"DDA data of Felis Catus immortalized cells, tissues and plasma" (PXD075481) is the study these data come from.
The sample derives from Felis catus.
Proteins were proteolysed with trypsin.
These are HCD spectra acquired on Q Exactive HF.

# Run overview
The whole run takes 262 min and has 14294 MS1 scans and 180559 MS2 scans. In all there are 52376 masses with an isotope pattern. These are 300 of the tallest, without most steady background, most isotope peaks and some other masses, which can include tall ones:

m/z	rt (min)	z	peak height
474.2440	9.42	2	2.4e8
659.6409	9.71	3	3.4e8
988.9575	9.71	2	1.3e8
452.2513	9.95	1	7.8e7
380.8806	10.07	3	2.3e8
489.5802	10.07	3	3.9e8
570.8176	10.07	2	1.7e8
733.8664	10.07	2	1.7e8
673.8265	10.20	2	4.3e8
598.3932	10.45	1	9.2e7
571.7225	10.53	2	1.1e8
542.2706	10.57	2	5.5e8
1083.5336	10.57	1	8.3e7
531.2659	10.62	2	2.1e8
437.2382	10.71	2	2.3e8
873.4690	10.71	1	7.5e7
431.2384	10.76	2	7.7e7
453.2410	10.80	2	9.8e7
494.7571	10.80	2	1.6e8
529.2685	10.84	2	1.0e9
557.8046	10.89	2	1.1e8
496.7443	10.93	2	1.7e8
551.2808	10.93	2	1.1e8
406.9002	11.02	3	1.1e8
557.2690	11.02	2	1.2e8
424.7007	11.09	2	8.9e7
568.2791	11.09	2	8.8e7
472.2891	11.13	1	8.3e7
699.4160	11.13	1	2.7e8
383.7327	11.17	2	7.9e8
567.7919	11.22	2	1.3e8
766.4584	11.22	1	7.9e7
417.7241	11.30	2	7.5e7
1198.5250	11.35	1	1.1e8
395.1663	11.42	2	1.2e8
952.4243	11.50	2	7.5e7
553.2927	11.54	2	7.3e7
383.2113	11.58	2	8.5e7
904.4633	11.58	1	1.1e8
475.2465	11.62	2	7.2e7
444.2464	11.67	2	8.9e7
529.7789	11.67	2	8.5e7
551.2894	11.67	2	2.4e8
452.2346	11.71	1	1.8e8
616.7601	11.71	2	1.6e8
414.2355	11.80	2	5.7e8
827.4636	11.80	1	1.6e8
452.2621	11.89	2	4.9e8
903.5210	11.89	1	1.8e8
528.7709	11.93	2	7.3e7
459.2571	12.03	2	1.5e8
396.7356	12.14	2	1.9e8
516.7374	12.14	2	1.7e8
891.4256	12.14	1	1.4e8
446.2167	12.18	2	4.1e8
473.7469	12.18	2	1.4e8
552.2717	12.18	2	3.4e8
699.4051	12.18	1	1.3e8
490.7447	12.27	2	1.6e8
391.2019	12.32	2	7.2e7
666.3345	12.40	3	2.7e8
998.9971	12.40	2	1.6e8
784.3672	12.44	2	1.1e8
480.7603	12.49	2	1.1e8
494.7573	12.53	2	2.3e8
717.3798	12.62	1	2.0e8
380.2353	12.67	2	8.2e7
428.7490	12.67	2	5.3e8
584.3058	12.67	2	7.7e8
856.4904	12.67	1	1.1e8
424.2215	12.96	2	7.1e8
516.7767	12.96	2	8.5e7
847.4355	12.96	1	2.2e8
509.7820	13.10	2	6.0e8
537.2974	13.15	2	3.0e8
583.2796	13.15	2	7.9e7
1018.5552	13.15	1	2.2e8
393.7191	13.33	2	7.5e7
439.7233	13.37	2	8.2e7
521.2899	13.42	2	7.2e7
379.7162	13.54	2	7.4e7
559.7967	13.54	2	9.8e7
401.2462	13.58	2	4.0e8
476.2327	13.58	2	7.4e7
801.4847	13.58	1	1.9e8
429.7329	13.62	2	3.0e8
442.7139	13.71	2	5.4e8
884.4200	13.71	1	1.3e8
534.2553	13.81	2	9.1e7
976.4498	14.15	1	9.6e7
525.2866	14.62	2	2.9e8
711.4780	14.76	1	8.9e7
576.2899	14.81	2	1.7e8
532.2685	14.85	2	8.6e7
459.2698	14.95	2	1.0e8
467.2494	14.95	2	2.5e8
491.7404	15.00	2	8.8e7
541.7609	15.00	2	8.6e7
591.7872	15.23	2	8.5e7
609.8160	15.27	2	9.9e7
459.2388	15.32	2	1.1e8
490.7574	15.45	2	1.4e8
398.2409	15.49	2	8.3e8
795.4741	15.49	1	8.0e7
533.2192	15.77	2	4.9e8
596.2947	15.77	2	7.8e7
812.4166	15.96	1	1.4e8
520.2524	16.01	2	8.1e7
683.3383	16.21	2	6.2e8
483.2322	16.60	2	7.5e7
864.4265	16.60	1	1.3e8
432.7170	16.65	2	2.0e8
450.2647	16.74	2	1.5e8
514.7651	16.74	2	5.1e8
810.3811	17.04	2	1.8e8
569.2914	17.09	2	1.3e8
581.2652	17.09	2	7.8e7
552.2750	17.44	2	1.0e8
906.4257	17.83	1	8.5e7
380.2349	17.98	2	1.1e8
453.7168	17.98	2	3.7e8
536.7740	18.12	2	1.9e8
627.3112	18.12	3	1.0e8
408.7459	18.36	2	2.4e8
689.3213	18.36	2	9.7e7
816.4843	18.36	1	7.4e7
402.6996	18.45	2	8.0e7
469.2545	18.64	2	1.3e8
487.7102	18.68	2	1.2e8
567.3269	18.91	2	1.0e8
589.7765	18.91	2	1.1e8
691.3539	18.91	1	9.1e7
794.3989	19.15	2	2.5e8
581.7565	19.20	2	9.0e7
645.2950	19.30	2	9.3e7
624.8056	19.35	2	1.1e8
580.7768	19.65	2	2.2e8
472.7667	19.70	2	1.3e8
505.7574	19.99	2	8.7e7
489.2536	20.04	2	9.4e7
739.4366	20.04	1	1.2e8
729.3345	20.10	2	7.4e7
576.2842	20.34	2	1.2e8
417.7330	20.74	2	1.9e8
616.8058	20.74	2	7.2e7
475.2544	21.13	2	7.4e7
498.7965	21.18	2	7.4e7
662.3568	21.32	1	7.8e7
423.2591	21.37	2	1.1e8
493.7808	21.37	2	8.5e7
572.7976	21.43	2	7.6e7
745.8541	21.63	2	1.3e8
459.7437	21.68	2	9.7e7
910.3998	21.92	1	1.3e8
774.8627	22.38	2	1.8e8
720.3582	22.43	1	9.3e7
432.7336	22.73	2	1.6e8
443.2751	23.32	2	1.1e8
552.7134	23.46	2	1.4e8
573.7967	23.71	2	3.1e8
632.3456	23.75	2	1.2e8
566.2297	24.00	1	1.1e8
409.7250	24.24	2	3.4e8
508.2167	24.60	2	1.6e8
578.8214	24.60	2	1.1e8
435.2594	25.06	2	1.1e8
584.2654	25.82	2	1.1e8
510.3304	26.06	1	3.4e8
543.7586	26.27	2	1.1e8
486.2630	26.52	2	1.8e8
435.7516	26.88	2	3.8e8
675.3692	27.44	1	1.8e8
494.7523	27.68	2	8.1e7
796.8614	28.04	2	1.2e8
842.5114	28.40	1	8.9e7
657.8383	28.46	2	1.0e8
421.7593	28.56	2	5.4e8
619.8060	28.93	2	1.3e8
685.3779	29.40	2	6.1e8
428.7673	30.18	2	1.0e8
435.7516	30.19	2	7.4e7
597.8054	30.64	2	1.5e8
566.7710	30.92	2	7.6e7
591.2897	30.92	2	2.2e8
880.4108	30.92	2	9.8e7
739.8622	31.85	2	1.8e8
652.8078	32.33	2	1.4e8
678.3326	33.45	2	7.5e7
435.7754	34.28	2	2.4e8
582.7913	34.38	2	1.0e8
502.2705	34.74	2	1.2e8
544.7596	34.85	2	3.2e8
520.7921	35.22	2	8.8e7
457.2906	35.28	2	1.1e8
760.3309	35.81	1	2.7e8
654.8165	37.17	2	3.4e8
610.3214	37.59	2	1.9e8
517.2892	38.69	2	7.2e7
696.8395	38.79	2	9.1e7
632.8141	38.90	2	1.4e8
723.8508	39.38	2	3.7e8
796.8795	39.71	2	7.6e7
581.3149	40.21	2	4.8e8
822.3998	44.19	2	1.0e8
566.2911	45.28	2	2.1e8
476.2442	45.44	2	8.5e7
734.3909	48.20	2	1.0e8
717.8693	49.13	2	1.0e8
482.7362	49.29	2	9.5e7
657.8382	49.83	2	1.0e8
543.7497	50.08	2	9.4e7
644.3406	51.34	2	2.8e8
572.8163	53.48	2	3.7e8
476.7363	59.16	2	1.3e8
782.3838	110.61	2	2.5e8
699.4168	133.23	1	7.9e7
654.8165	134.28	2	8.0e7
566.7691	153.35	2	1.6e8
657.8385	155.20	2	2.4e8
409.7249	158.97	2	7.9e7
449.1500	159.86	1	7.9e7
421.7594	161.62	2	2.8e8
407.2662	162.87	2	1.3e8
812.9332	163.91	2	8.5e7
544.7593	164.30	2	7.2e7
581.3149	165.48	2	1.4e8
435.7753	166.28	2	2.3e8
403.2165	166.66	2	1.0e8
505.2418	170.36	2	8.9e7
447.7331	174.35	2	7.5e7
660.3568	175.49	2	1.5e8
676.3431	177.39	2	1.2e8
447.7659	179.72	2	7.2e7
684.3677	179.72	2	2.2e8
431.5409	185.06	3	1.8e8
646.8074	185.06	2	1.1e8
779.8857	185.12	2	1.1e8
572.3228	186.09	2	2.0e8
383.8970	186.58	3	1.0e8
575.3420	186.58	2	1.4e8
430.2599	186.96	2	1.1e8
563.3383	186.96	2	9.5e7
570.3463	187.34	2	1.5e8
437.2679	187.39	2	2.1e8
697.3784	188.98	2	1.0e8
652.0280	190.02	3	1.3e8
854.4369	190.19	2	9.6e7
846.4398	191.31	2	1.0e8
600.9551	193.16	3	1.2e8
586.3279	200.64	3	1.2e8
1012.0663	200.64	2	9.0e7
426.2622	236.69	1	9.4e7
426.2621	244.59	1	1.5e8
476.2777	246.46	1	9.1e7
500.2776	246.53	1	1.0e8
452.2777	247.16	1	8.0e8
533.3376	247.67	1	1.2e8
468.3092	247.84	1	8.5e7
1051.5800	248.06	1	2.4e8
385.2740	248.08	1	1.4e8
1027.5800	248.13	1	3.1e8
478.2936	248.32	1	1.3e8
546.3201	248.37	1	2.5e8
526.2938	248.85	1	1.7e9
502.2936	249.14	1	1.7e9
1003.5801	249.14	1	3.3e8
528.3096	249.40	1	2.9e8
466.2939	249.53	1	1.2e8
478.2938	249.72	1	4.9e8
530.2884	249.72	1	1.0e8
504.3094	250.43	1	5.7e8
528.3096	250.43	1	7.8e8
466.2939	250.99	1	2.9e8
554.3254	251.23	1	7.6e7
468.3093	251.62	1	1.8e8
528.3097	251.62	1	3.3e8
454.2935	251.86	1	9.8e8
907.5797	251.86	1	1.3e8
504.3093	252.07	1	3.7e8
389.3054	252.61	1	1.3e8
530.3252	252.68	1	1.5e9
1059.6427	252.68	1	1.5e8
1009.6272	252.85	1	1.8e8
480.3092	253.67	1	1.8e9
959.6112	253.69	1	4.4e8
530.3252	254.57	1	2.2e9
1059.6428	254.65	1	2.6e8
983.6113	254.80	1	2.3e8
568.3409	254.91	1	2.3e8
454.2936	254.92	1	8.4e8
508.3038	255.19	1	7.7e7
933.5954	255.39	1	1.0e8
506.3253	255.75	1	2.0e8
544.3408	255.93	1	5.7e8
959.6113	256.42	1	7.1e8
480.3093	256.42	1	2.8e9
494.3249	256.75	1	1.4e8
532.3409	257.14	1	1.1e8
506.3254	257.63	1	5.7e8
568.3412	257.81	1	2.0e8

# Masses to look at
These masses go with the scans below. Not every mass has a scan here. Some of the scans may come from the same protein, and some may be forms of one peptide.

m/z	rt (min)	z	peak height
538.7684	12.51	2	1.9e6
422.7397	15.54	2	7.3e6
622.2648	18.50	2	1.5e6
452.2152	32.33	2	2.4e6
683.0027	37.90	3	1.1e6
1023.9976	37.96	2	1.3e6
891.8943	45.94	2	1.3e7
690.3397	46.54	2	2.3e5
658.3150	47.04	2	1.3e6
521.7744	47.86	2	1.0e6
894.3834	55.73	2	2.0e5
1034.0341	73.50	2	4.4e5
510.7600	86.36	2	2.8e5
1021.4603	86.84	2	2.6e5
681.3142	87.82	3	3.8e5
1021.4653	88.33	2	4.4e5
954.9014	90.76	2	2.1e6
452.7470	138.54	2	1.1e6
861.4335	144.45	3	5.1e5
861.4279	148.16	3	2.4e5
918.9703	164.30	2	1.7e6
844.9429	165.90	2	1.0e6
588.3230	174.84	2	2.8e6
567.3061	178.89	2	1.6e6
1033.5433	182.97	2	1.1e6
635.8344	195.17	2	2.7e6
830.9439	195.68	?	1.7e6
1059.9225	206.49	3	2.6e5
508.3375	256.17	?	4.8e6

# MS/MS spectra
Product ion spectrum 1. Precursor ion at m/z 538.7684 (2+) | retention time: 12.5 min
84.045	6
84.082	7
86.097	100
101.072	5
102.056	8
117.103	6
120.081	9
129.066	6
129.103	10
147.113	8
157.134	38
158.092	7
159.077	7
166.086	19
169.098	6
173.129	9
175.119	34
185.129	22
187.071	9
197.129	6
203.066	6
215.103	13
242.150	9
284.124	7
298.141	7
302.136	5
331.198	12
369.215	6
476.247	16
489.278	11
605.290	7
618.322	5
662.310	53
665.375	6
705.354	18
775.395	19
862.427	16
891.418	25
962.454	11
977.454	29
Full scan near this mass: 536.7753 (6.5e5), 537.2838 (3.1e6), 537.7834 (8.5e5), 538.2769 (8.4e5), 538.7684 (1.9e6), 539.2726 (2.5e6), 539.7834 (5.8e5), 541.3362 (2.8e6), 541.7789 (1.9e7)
Fragment ions:
175.119,y1
705.354,y6
489.278,y4
102.056,Imm-E
158.092,y1-NH3
84.082,Imm-K-NH3
84.045,Imm-E-H2O
618.322,y5
Best hit: KENSEGEKR
How sure: fairly high
Source protein: peptidylprolyl isomerase (PPIG, A0ABI8A750)

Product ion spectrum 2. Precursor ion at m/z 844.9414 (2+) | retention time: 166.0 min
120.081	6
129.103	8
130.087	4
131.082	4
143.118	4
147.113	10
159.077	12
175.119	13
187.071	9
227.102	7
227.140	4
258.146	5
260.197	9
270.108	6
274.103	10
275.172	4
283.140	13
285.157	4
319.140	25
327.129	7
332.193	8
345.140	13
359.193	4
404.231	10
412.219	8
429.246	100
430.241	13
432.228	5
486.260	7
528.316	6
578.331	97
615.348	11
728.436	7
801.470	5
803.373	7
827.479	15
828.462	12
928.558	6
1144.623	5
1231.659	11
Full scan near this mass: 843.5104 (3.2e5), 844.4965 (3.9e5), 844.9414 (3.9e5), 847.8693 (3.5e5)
Fragment ions:
429.246,y4
345.140,b4
283.140,int(PGQ)
159.077,b2
1231.659,y12
615.348,y6
274.103,int(SEG)
147.113,y1
187.071,int(EG)
412.219,y4-NH3
129.103,y1-H2O
332.193,y3
728.436,y7
327.129,b4-H2O
270.108,b3-H2O
528.316,y5
928.558,y9
258.146,y2-NH3
1144.623,y11
130.087,y1-NH3
131.082,a2
275.172,y2
Best hit: ASEGISSESLLSVPGQK
How sure: high
Source protein: RAVE complex protein Rav1 C-terminal domain-containing protein (DMXL2, A0ABI7ZTC7)

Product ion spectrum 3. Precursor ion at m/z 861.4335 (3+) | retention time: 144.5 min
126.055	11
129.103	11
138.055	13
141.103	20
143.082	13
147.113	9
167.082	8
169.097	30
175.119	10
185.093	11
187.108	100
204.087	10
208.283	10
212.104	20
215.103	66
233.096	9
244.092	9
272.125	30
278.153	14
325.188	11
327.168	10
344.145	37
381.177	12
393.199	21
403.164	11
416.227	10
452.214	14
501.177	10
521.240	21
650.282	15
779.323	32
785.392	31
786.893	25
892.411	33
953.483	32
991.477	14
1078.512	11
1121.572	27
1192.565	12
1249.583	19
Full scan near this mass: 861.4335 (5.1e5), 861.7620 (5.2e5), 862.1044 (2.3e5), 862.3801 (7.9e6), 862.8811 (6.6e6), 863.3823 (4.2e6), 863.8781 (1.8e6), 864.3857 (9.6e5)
Fragment ions:
953.483,y10
785.392,y8
272.125,b3
1121.572,y12
786.893,y17^2
393.199,y8^2
452.214,int(PPGEA)
143.082,b2
381.177,int(PPGE)
325.188,int(PNL)
403.164,b4
175.119,y1
327.168,int(APAS)
416.227,y4
Best hit: AAEMVPNLPSPPGEAPAPAPASNPSGR
How sure: fairly high
Source protein: Target of myb1 like 2 membrane trafficking protein (TOM1L2, A0ABI8AEK5)
Probable second peptide in the scan: DVEMGNSVIEENEMK [z=2] - y1 147.113, b2 215.103, y2 278.153, b3 344.145, y4 521.240, y5 650.282, y6 779.323, y7 892.411, y8 991.477, y9 1078.512, y11 1249.583

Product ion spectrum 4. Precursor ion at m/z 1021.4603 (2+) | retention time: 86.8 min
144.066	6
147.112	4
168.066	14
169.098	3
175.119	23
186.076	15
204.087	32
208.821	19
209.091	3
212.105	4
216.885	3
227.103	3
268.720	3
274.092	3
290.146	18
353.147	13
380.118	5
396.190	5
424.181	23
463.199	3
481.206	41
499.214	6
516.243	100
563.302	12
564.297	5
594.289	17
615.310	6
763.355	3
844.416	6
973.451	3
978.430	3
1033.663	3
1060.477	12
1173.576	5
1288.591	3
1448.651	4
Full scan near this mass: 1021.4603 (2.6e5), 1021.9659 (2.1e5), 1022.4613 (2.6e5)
Fragment ions:
516.243,y4
481.206,b6
424.181,b5
175.119,y1
290.146,y2
594.289,b7
353.147,b4
1060.477,y10
499.214,y4-NH3
615.310,y5
844.416,y8
396.190,a5
1173.576,y11
1448.651,y13
1288.591,y12
227.103,int(PE)
463.199,b6-H2O
973.451,y9
209.091,b2
Best hit: [-17.0265]-QPSGAGLC[+57.0215]DISEGTAVPEDR
How sure: high
Source protein: V-SNARE coiled-coil homology domain-containing protein (STXBP5, A0ABI7WZE0)

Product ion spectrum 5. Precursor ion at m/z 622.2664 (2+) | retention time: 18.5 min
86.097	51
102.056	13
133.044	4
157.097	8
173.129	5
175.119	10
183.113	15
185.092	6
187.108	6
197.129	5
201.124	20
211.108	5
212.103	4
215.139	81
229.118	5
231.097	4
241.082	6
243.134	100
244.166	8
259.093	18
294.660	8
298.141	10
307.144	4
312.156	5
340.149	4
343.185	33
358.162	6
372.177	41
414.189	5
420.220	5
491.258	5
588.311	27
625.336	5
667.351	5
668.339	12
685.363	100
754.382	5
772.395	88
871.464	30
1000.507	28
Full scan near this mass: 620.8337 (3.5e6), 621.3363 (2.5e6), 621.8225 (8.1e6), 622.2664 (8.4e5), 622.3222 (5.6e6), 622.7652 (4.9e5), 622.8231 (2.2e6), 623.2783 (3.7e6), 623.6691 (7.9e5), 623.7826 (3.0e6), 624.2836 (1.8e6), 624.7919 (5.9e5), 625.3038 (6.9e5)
Fragment ions:
86.097,Imm-L/I
102.056,Imm-E
133.044,a1
307.144,y2
Best hit: C[+57.0215]SMETSLQC[+57.0215]K
How sure: low
Source protein: RAVE complex protein Rav1 C-terminal domain-containing protein (DMXL2, A0ABI7ZTC7), if the peptide is right
Probable second peptide in the scan: LEEVSPPASGTR [z=2] - y1 175.119, b2 243.134, b3 372.177, y4 420.220, y5 491.258, y6 588.311, y7 685.363, y8 772.395, y9 871.464, y10 1000.507

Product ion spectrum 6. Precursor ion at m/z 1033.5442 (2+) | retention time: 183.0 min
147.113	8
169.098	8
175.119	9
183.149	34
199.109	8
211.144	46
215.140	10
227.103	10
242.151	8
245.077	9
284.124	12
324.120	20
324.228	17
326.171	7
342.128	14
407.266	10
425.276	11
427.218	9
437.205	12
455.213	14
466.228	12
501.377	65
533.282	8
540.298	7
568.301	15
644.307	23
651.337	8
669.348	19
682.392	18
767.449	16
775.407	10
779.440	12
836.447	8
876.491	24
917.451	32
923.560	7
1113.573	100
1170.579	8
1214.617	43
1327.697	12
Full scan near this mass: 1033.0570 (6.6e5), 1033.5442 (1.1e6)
Fragment ions: no ion series assigned
Best hit: unidentified

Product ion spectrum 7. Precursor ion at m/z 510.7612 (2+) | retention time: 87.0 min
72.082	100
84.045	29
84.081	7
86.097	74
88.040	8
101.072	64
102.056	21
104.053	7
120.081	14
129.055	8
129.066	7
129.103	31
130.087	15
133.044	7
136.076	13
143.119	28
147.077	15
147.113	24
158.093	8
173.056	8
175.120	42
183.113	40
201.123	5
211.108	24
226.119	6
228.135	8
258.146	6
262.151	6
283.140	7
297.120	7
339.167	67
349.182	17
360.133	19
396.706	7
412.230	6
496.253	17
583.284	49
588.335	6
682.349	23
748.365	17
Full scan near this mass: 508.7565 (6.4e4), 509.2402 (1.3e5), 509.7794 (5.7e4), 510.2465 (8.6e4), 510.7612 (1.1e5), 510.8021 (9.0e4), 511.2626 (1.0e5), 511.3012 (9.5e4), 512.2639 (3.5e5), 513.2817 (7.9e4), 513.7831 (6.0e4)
Fragment ions:
72.082,Imm-V
339.167,b3
101.072,Imm-Q
583.284,y5
175.120,y1
183.113,a2
84.045,a1
211.108,b2
682.349,y6
496.253,y4
349.182,y3
120.081,Imm-F
228.135,int(VQ)
158.093,y1-NH3
283.140,y5-H2O^2
396.706,y7-H2O^2
262.151,y2
Best hit: [-17.0265]-QVQVSFSSR
How sure: high
Source protein: RAVE complex protein Rav1 C-terminal domain-containing protein (DMXL2, A0ABI7ZTC7)

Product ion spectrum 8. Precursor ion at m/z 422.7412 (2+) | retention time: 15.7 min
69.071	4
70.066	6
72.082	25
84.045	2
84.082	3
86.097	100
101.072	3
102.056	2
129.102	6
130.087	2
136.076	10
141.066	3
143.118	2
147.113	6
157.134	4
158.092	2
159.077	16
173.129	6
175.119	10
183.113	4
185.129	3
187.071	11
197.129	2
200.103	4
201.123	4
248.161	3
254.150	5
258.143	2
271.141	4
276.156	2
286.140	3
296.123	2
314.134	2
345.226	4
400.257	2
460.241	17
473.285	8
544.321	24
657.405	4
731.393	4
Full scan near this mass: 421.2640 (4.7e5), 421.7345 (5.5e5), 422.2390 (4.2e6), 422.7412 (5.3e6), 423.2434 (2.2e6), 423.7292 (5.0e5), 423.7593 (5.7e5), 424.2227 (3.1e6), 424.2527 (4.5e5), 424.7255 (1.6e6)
Fragment ions:
86.097,Imm-L/I
460.241,y4
159.077,int(SA)
70.066,Imm-P
129.102,y1-H2O
173.129,a2
147.113,y1
254.150,b3-H2O
201.123,b2
731.393,y7
183.113,b2-H2O
157.134,int(AL-CO)
84.082,Imm-K-NH3
185.129,int(AL)
141.066,int(SA-H2O)
102.056,Imm-E
130.087,y1-NH3
296.123,int(PSE-H2O)
276.156,y2
258.143,y2-H2O
84.045,Imm-E-H2O
314.134,int(PSE)
Best hit: ISALPSEK
How sure: high
Source protein: RAVE complex protein Rav1 C-terminal domain-containing protein (DMXL2, A0ABI7ZTC7)

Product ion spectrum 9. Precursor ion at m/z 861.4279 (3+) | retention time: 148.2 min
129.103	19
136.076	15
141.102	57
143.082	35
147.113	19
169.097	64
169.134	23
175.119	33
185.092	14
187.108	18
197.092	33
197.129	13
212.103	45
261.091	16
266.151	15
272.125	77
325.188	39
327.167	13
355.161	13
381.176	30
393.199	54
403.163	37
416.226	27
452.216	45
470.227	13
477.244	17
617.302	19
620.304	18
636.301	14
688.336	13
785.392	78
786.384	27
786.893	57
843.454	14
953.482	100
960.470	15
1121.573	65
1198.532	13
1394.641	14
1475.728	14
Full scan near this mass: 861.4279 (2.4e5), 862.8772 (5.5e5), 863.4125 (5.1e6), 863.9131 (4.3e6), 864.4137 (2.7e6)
The same precursor as scan 3, but 4 min later. Shared peaks include scan 3's b4, y1, y4, y8, y8^2, y10, y12 and y17^2.
Fragment ions:
953.482,y10
785.392,y8
272.125,b3
1121.573,y12
169.097,int(AP)
786.893,y17^2
141.102,int(AP-CO)
393.199,y8^2
452.216,int(PPGEA)
212.103,int(PN)
325.188,int(PNL)
403.163,b4
143.082,b2
175.119,y1
381.176,int(PPGE)
416.226,y4
169.134,int(VP-CO)
617.302,y6
477.244,y10^2
261.091,int(EM)
266.151,int(PAP)
1475.728,y16
185.092,int(PS)
197.129,int(VP)
327.167,int(APAS)
688.336,y7
355.161,int(PGEA)
Best hit: AAEMVPNLPSPPGEAPAPAPASNPSGR
How sure: fairly high
Source protein: Target of myb1 like 2 membrane trafficking protein (TOM1L2, A0ABI8AEK5)

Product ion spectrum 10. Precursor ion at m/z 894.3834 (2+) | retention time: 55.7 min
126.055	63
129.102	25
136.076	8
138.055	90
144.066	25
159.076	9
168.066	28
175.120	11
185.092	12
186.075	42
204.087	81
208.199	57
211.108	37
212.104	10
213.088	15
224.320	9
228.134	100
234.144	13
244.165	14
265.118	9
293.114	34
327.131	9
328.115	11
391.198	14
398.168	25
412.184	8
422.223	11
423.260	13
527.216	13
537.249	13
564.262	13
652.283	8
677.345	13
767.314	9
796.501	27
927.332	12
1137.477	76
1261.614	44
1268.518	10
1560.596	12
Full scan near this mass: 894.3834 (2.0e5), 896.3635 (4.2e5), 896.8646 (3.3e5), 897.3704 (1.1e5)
Fragment ions:
228.134,b2
1137.477,y10
211.108,b2-NH3
129.102,y1-H2O
391.198,b3
234.144,y2
537.249,y5
927.332,y8
1560.596,y13
422.223,y4
1268.518,y11
767.314,y7
136.076,Imm-Y
652.283,y6
Best hit: VQYEMPLC[+57.0215]DDDSTSK
How sure: high
Source protein: MARVEL domain-containing protein (SYPL2, A0ABI7ZTB8)

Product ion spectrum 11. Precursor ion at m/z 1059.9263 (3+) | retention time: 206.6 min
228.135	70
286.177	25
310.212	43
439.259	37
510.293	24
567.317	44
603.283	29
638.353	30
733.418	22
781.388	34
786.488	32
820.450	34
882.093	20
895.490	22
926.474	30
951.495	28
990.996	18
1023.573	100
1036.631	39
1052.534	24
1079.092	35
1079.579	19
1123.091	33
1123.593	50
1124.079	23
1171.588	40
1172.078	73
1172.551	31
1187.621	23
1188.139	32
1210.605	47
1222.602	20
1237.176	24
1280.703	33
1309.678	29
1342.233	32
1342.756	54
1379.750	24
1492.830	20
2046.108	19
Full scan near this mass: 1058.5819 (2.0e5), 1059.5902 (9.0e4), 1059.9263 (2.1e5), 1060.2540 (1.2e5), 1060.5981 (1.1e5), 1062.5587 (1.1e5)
Fragment ions: no ion series assigned
Best hit: unassigned

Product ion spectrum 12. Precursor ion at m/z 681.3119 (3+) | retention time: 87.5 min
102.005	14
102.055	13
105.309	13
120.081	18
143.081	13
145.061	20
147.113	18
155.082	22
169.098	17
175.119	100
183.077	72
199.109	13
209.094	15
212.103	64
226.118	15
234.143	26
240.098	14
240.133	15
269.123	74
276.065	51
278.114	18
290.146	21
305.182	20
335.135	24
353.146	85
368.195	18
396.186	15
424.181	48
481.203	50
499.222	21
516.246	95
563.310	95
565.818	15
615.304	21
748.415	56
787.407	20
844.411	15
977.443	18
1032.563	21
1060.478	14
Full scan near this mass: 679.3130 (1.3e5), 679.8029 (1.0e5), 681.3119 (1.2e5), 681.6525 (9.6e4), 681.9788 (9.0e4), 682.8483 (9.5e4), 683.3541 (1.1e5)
Same neutral mass as scan 4, at another charge. Shared peaks include that scan's b5, b6, y1, y2, y4, y5, y8 and y10.
Fragment ions:
175.119,y1
516.246,y4
353.146,b4
276.065,int(C[+57.0215]D)
481.203,b6
424.181,b5
335.135,b4-H2O
290.146,y2
615.304,y5
499.222,y4-NH3
787.407,y7
145.061,int(SG)
278.114,b3-H2O
209.094,b2
844.411,y8
396.186,a5
1060.478,y10
102.055,Imm-E
Best hit: [-17.0265]-QPSGAGLC[+57.0215]DISEGTAVPEDR
How sure: high
Source protein: V-SNARE coiled-coil homology domain-containing protein (STXBP5, A0ABI7WZE0)

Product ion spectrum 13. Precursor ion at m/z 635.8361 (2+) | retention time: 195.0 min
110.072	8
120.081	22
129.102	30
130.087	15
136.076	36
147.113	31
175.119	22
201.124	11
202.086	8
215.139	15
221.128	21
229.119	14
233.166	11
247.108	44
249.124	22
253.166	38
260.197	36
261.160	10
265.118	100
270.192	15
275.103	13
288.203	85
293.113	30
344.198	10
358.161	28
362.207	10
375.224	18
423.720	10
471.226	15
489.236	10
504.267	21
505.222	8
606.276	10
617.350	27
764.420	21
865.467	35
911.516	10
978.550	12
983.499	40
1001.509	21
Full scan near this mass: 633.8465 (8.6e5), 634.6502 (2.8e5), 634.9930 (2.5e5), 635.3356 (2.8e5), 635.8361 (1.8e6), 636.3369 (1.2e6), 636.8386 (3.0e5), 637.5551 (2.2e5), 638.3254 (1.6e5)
Fragment ions:
147.113,y1
129.102,y1-H2O
120.081,Imm-F
130.087,y1-NH3
229.119,b2
201.124,a2
423.720,y7^2
110.072,Imm-H
Best hit: LDVPHNLMFGK
How sure: medium
Source protein: CD166 antigen (ALCAM, A0ABI7X3W5), if the peptide is right

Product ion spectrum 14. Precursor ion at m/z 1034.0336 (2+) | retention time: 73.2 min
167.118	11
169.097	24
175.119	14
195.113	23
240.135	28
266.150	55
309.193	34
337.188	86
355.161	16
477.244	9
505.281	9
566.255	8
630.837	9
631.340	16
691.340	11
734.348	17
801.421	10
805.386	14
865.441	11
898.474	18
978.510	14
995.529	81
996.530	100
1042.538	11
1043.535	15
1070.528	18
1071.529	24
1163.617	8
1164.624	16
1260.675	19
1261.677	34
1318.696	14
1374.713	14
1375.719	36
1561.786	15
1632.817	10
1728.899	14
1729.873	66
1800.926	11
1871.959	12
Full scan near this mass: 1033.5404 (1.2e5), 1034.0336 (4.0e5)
Fragment ions: no ion series assigned
Best hit: no confident match

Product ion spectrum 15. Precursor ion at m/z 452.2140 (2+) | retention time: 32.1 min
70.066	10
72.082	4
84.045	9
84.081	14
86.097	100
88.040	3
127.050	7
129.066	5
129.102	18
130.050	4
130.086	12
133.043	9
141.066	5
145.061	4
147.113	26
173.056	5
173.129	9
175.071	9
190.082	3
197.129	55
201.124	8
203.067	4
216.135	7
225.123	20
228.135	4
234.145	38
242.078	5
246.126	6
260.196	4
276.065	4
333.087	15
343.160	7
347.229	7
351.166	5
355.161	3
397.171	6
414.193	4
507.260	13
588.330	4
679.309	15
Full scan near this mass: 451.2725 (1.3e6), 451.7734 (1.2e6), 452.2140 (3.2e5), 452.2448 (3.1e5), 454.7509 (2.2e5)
Fragment ions:
86.097,Imm-L/I
197.129,a2
234.145,y2
147.113,y1
225.123,b2
129.102,y1-H2O
333.087,int(GDC[+57.0215])
679.309,y6
84.081,Imm-K-NH3
507.260,y4
130.086,y1-NH3
84.045,a1
173.129,int(IS-CO)
133.043,Imm-C(cam)
201.124,int(IS)
216.135,y2-H2O
347.229,y3
397.171,b4
173.056,int(GD)
145.061,int(GD-CO)
276.065,int(DC[+57.0215])
88.040,Imm-D
Best hit: [-17.0265]-QLGDC[+57.0215]ISK
How sure: high
Source protein: CD166 antigen (ALCAM, A0ABI7X3W5)

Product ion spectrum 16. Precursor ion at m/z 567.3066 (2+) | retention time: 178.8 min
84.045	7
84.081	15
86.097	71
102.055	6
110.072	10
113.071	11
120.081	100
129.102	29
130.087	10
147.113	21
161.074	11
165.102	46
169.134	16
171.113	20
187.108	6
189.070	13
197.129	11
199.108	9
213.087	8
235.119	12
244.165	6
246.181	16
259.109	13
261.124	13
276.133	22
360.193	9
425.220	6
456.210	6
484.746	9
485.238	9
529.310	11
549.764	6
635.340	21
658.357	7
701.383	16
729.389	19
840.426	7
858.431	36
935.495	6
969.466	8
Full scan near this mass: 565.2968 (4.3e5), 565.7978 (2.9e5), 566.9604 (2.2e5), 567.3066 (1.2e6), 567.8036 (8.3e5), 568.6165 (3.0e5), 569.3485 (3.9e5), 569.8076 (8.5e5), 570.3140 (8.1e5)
Fragment ions:
129.102,y1-H2O
147.113,y1
171.113,a2
246.181,y2
701.383,y7
84.081,Imm-K-NH3
110.072,Imm-H
130.087,y1-NH3
485.238,b10-H2O^2
199.108,b2
935.495,y9
Best hit: TPPHPSVGDVK
How sure: fairly high
Source protein: RAVE complex protein Rav1 C-terminal domain-containing protein (DMXL2, A0ABI7ZTC7)

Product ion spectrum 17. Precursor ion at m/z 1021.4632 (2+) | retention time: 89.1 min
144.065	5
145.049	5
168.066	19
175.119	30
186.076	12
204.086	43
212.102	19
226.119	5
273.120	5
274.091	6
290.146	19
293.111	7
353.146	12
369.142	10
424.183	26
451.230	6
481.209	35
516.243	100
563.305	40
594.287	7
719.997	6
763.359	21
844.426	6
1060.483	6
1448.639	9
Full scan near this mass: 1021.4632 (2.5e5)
The same neutral mass as scan 12, at another charge, but 2 min later. Recurring here: scan 12's b4, b5, b6, y1, y2, y4, y8 and y10.
Fragment ions:
516.243,y4
481.209,b6
175.119,y1
424.183,b5
290.146,y2
353.146,b4
1448.639,y13
594.287,b7
844.426,y8
1060.483,y10
273.120,y2-NH3
Best hit: [-17.0265]-QPSGAGLC[+57.0215]DISEGTAVPEDR
How sure: fairly high
Source protein: V-SNARE coiled-coil homology domain-containing protein (STXBP5, A0ABI7WZE0)

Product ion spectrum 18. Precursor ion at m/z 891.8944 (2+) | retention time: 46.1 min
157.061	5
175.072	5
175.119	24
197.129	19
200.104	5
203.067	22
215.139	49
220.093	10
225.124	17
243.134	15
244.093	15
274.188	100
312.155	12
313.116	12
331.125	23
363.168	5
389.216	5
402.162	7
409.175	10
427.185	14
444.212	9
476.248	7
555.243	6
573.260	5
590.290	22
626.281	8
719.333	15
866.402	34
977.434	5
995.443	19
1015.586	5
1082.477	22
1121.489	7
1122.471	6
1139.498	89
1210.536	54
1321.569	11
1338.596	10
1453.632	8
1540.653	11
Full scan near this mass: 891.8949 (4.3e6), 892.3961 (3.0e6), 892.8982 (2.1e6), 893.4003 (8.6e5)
Fragment ions: no ion series assigned
Best hit: no reliable match

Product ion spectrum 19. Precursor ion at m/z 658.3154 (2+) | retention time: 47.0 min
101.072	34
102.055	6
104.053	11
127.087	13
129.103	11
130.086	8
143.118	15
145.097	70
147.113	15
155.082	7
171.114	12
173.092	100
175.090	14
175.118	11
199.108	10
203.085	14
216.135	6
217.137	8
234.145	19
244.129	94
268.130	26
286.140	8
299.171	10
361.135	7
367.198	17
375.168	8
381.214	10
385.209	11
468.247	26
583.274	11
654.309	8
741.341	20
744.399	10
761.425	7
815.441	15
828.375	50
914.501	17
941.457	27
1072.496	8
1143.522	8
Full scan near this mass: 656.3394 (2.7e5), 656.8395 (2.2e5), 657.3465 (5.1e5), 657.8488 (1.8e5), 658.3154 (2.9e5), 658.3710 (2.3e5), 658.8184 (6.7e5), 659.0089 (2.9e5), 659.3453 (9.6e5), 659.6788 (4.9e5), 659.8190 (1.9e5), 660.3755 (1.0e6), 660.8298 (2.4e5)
Fragment ions:
173.092,b2
244.129,b3
145.097,a2
828.375,y8
941.457,y9
468.247,y4
741.341,y7
234.145,y2
147.113,y1
175.090,int(AM-CO)
203.085,int(AM)
104.053,Imm-M
129.103,y1-H2O
583.274,y5
381.214,y3
654.309,y6
1072.496,y10
375.168,b4
130.086,y1-NH3
155.082,b2-H2O
361.135,int(SSAD)
216.135,a3
Best hit: TAAMLSSADSFSK
How sure: high
Source protein: V-SNARE coiled-coil homology domain-containing protein (STXBP5, A0ABI7WZE0)

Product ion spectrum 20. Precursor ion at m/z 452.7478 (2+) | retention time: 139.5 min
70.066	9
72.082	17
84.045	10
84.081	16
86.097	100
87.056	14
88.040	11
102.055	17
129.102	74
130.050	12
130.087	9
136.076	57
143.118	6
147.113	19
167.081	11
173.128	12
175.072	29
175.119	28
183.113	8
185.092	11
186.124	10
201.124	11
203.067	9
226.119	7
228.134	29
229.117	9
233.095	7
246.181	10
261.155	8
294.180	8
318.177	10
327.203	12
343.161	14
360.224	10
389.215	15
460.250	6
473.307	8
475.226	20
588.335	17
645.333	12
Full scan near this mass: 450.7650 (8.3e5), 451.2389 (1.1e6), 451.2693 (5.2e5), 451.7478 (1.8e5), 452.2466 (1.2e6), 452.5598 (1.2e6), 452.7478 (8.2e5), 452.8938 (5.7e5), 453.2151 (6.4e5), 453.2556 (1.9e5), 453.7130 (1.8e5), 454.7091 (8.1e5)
Fragment ions:
86.097,Imm-L/I
129.102,y1-H2O
147.113,y1
72.082,Imm-V
84.081,Imm-K-NH3
389.215,y3
87.056,Imm-N
84.045,Imm-Q-NH3
130.087,y1-NH3
261.155,y2
233.095,b2
460.250,y4
Best hit: TMIVAQNK
How sure: fairly high
Source protein: Lymphoid-restricted membrane protein (IRAG2, A0ABI7XS22)

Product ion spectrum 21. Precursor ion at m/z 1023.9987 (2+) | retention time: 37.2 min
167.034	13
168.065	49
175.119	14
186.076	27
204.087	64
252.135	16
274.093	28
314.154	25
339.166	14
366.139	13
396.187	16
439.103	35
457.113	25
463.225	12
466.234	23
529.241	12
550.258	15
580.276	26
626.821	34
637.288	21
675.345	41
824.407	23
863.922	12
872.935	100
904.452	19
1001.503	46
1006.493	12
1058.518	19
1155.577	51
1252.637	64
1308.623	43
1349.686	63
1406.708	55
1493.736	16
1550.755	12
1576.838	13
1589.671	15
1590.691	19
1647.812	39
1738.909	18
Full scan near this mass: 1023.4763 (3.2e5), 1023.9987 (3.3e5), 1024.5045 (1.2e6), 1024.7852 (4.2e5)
Fragment ions:
872.935,y20^2
1252.637,y14
1349.686,y15
1406.708,y16
1155.577,y13
1001.503,y11
675.345,y15^2
1647.812,y19
626.821,y14^2
824.407,y19^2
637.288,y7
904.452,y10
1058.518,y12
396.187,int(PPGSG)
1493.736,y17
252.135,int(GPP)
550.258,y6
339.166,int(PPGS)
175.119,y1
863.922,y20-H2O^2
1550.755,y18
463.225,y5
Best hit: STGGPPGSGPPPGPPGLSSGSGSR
How sure: high
Source protein: ArfGAP with GTPase domain, ankyrin repeat and PH domain 2 (AGAP2, A0ABI7ZEB3)

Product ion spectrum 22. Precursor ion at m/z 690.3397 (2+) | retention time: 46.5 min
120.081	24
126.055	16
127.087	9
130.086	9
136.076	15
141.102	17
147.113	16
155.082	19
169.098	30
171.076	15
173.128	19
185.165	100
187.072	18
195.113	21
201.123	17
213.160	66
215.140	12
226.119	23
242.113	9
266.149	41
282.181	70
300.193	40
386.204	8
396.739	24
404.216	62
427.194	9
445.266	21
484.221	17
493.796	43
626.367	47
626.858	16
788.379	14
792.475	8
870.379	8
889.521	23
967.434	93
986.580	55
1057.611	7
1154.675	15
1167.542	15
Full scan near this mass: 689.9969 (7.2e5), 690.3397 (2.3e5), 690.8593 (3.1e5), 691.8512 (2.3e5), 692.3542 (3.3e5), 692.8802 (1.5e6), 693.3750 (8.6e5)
Fragment ions:
185.165,a2
967.434,y8
282.181,b3-H2O
213.160,b2
300.193,b3
173.128,int(IS-CO)
201.123,int(IS)
484.221,y8^2
147.113,y1
136.076,Imm-Y
1167.542,y10
130.086,y1-NH3
427.194,int(PSQN)
870.379,y7
Best hit: VISLPSQNC[+57.0215]AYK
How sure: fairly high
Source protein: V-SNARE coiled-coil homology domain-containing protein (STXBP5, A0ABI7WZE0)
Probable second peptide in the scan: GAPPAPPPPAAALPR [z=2] - b3 226.119, y8 792.475, y9 889.521, y10 986.580, y11 1057.611, y12 1154.675

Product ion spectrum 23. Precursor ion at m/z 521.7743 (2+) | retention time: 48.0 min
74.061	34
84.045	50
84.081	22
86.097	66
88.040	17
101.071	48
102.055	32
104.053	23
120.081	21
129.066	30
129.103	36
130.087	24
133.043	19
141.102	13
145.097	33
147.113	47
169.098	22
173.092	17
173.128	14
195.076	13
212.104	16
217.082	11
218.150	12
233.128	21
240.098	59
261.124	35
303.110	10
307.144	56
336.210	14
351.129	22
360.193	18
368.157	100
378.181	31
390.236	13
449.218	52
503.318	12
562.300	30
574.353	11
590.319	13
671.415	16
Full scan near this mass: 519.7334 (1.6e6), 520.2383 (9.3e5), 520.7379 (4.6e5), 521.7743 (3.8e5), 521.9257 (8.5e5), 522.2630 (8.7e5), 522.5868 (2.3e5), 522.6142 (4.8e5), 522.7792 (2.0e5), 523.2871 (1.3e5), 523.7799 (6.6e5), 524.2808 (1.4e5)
Fragment ions:
368.157,b3
86.097,Imm-L/I
240.098,b2
307.144,y2
449.218,y4
84.045,a1
101.071,Imm-Q
147.113,y1
129.103,y1-H2O
378.181,y3
562.300,y5
130.087,y1-NH3
351.129,b3-NH3
84.081,Imm-K-NH3
133.043,Imm-C(cam)
212.104,a2
Best hit: [-17.0265]-QQQLLAAC[+57.0215]K
How sure: high
Source protein: ArfGAP with GTPase domain, ankyrin repeat and PH domain 2 (AGAP2, A0ABI7ZEB3)

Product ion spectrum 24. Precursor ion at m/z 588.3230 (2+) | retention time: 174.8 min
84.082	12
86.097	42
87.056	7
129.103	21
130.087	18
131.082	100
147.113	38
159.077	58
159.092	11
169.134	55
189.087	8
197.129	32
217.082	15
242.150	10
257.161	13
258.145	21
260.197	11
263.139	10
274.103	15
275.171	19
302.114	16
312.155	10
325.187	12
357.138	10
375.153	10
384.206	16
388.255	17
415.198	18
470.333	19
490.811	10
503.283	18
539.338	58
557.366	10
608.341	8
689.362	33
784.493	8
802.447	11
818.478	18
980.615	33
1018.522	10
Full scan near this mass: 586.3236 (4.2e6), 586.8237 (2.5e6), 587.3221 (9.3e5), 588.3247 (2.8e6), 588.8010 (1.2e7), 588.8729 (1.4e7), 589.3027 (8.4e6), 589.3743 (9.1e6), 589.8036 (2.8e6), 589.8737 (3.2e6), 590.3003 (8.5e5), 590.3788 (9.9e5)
Fragment ions:
86.097,Imm-L/I
147.113,y1
129.103,y1-H2O
130.087,y1-NH3
388.255,y3
84.082,Imm-K-NH3
260.197,y2
Best hit: APFLETEQLK
How sure: medium
Source protein: CD166 antigen (ALCAM, A0ABI7X3W5), if the peptide is right
Probable second peptide in the scan: SADTLWDIQK [z=2] - b2 159.077, b3 274.103, y2 275.171, b4 375.153, y4 503.283, y5 689.362, y6 802.447, y8 1018.522

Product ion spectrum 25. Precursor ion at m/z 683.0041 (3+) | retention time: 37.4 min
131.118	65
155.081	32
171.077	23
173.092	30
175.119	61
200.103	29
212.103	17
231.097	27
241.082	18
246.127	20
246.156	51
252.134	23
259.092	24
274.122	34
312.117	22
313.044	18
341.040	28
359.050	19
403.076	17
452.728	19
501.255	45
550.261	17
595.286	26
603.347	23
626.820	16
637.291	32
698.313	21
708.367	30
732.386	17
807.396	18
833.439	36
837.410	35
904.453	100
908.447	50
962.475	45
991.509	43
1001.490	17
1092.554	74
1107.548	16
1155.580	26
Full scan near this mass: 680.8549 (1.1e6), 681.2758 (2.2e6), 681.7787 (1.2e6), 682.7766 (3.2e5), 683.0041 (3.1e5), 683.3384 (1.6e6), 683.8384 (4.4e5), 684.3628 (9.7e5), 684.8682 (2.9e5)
Same neutral mass as scan 21, at another charge and at about the same time. Recurring here: that scan's y1, y6, y7, y10, y13 and y14^2.
Fragment ions:
904.453,y10
175.119,y1
501.255,y11^2
637.291,y7
1155.580,y13
171.077,b2-H2O
252.134,int(GPP)
698.313,b9
452.728,y10^2
807.396,y9
550.261,y6
212.103,int(GGP)
626.820,y14^2
Best hit: STGGPPGSGPPPGPPGLSSGSGSR
How sure: fairly high
Source protein: ArfGAP with GTPase domain, ankyrin repeat and PH domain 2 (AGAP2, A0ABI7ZEB3)
Probable second peptide in the scan: EEAQAEIEQYR [z=2] - b2 259.092, y4 595.286, y5 708.367, y6 837.410, y7 908.447, y9 1107.548

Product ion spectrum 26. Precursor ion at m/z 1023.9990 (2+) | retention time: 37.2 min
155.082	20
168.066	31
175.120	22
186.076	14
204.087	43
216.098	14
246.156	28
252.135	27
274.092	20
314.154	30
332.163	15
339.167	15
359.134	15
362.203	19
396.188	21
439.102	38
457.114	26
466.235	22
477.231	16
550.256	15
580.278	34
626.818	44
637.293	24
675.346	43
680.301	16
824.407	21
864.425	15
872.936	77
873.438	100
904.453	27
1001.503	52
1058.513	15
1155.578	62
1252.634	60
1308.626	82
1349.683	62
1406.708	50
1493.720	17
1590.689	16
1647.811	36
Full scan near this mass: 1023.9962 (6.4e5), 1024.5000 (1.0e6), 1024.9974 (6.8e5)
Same precursor as scan 21 and at about the same time. Recurring here: that scan's y14^2, y15, y15^2, y16, y17, y19, y19^2 and y20^2.
Fragment ions:
873.438,y20^2+i
872.936,y20^2
1349.683,y15
1155.578,y13
1252.634,y14
1001.503,y11
1406.708,y16
626.818,y14^2
675.346,y15^2
1647.811,y19
904.453,y10
252.135,int(GPP)
637.293,y7
175.120,y1
824.407,y19^2
396.188,int(PPGSG)
155.082,int(GP)
1493.720,y17
680.301,b9-H2O
1058.513,y12
864.425,y20-NH3^2
550.256,y6
339.167,int(PPGS)
216.098,int(TGG)
Best hit: STGGPPGSGPPPGPPGLSSGSGSR
How sure: high
Source protein: ArfGAP with GTPase domain, ankyrin repeat and PH domain 2 (AGAP2, A0ABI7ZEB3)

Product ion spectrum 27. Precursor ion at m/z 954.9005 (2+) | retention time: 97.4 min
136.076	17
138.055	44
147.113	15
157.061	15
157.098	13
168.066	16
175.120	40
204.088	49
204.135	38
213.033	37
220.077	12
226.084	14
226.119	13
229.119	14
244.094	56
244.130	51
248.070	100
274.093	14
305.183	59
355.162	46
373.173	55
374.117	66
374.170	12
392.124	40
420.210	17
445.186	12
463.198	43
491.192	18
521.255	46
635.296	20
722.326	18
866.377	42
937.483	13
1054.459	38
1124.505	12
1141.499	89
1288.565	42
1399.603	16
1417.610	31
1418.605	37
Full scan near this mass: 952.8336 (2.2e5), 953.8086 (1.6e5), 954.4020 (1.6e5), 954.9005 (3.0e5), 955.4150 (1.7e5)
Fragment ions: no ion series assigned
Best hit: no reliable match

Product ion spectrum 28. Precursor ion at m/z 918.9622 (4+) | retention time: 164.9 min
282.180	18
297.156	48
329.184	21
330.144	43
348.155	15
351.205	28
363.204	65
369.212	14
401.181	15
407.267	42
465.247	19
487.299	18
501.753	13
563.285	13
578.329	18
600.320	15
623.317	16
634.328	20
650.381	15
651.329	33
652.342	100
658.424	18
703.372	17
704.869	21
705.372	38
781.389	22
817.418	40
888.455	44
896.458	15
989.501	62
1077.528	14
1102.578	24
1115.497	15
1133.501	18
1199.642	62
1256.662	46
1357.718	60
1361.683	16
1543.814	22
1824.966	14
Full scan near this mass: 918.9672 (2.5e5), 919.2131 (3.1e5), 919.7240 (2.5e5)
Fragment ions:
363.204,int(PPPA)
989.501,y9
1199.642,y11
1357.718,y13
297.156,int(APQ)
1256.662,y12
888.455,y8
330.144,int(PYS-H2O)
817.418,y7
1102.578,y10
1543.814,y15
465.247,int(PQAPA)
282.180,int(PAL)
487.299,y4
1133.501,b12
578.329,int(PQAPAL)
703.372,y6
623.317,int(PPPAPY)
1115.497,b12-H2O
600.320,y11^2
348.155,int(PYS)
1824.966,y18
369.212,int(PALS)
Best hit: TSASSYSSPPPAPYSAPQAPALSVTGPITANSEQIAR via the M+1 peak
How sure: fairly high
Alternatives: TSASSYSSPPPAPYSAPQ[+0.9840]APALSVTGPITANSEQIAR - very low
Either deamidation, or the instrument picked a heavier isotope.
Source protein: Target of myb1 like 2 membrane trafficking protein (TOM1L2, A0ABI8AEK5)

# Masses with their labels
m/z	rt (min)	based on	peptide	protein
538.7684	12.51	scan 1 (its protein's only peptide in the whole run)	KENSEGEKR	PPIG (rests on one peptide)
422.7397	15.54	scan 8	ISALPSEK	DMXL2
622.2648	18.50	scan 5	C[+57.0215]SMETSLQC[+57.0215]K (uncertain)	DMXL2, if the peptide is right
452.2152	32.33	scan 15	[-17.0265]-QLGDC[+57.0215]ISK	ALCAM
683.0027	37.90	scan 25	STGGPPGSGPPPGPPGLSSGSGSR	AGAP2
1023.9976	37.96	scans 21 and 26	STGGPPGSGPPPGPPGLSSGSGSR	AGAP2
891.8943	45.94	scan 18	no label	-
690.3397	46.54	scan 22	VISLPSQNC[+57.0215]AYK	STXBP5
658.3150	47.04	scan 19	TAAMLSSADSFSK	STXBP5
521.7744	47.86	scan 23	[-17.0265]-QQQLLAAC[+57.0215]K	AGAP2
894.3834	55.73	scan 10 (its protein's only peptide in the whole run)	VQYEMPLC[+57.0215]DDDSTSK	SYPL2 (rests on one peptide)
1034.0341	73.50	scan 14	no label	-
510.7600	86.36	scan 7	[-17.0265]-QVQVSFSSR	DMXL2
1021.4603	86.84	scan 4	[-17.0265]-QPSGAGLC[+57.0215]DISEGTAVPEDR	STXBP5
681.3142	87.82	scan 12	[-17.0265]-QPSGAGLC[+57.0215]DISEGTAVPEDR	STXBP5
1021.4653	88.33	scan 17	[-17.0265]-QPSGAGLC[+57.0215]DISEGTAVPEDR	STXBP5
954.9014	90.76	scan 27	no label	-
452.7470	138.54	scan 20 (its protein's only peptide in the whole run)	TMIVAQNK	IRAG2 (rests on one peptide)
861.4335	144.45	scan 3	AAEMVPNLPSPPGEAPAPAPASNPSGR	TOM1L2
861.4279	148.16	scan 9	AAEMVPNLPSPPGEAPAPAPASNPSGR	TOM1L2
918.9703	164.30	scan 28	TSASSYSSPPPAPYSAPQAPALSVTGPITANSEQIAR via the M+1 peak	TOM1L2
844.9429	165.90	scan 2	ASEGISSESLLSVPGQK	DMXL2
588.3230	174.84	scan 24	APFLETEQLK (uncertain)	ALCAM, if the peptide is right
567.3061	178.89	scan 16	TPPHPSVGDVK	DMXL2
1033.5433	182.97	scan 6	no label	-
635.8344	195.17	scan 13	LDVPHNLMFGK (uncertain)	ALCAM, if the peptide is right
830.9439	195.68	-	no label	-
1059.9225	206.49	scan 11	no label	-
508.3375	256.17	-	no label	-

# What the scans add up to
- Scans 2, 7, 8 and 16: 4 peptides of RAVE complex protein Rav1 C-terminal domain-containing protein (DMXL2, A0ABI7ZTC7). These scans cover residues 537-545, 924-940, 1913-1920 and 2240-2250 of its 3036 residues. Scan 5 may belong here too.
- Scans 3, 9 and 28: 2 peptides of Target of myb1 like 2 membrane trafficking protein (TOM1L2, A0ABI8AEK5). These scans cover residues 187-223 and 450-476 of its 489 residues.
- Scans 4, 12, 17, 19 and 22: 3 peptides of V-SNARE coiled-coil homology domain-containing protein (STXBP5, A0ABI7WZE0). These scans cover residues 691-710, 890-901 and 1087-1099 of its 1116 residues.
- Scans 21, 23, 25 and 26: 2 peptides of ArfGAP with GTPase domain, ankyrin repeat and PH domain 2 (AGAP2, A0ABI7ZEB3). These scans cover residues 358-381 and 575-583 of its 1246 residues.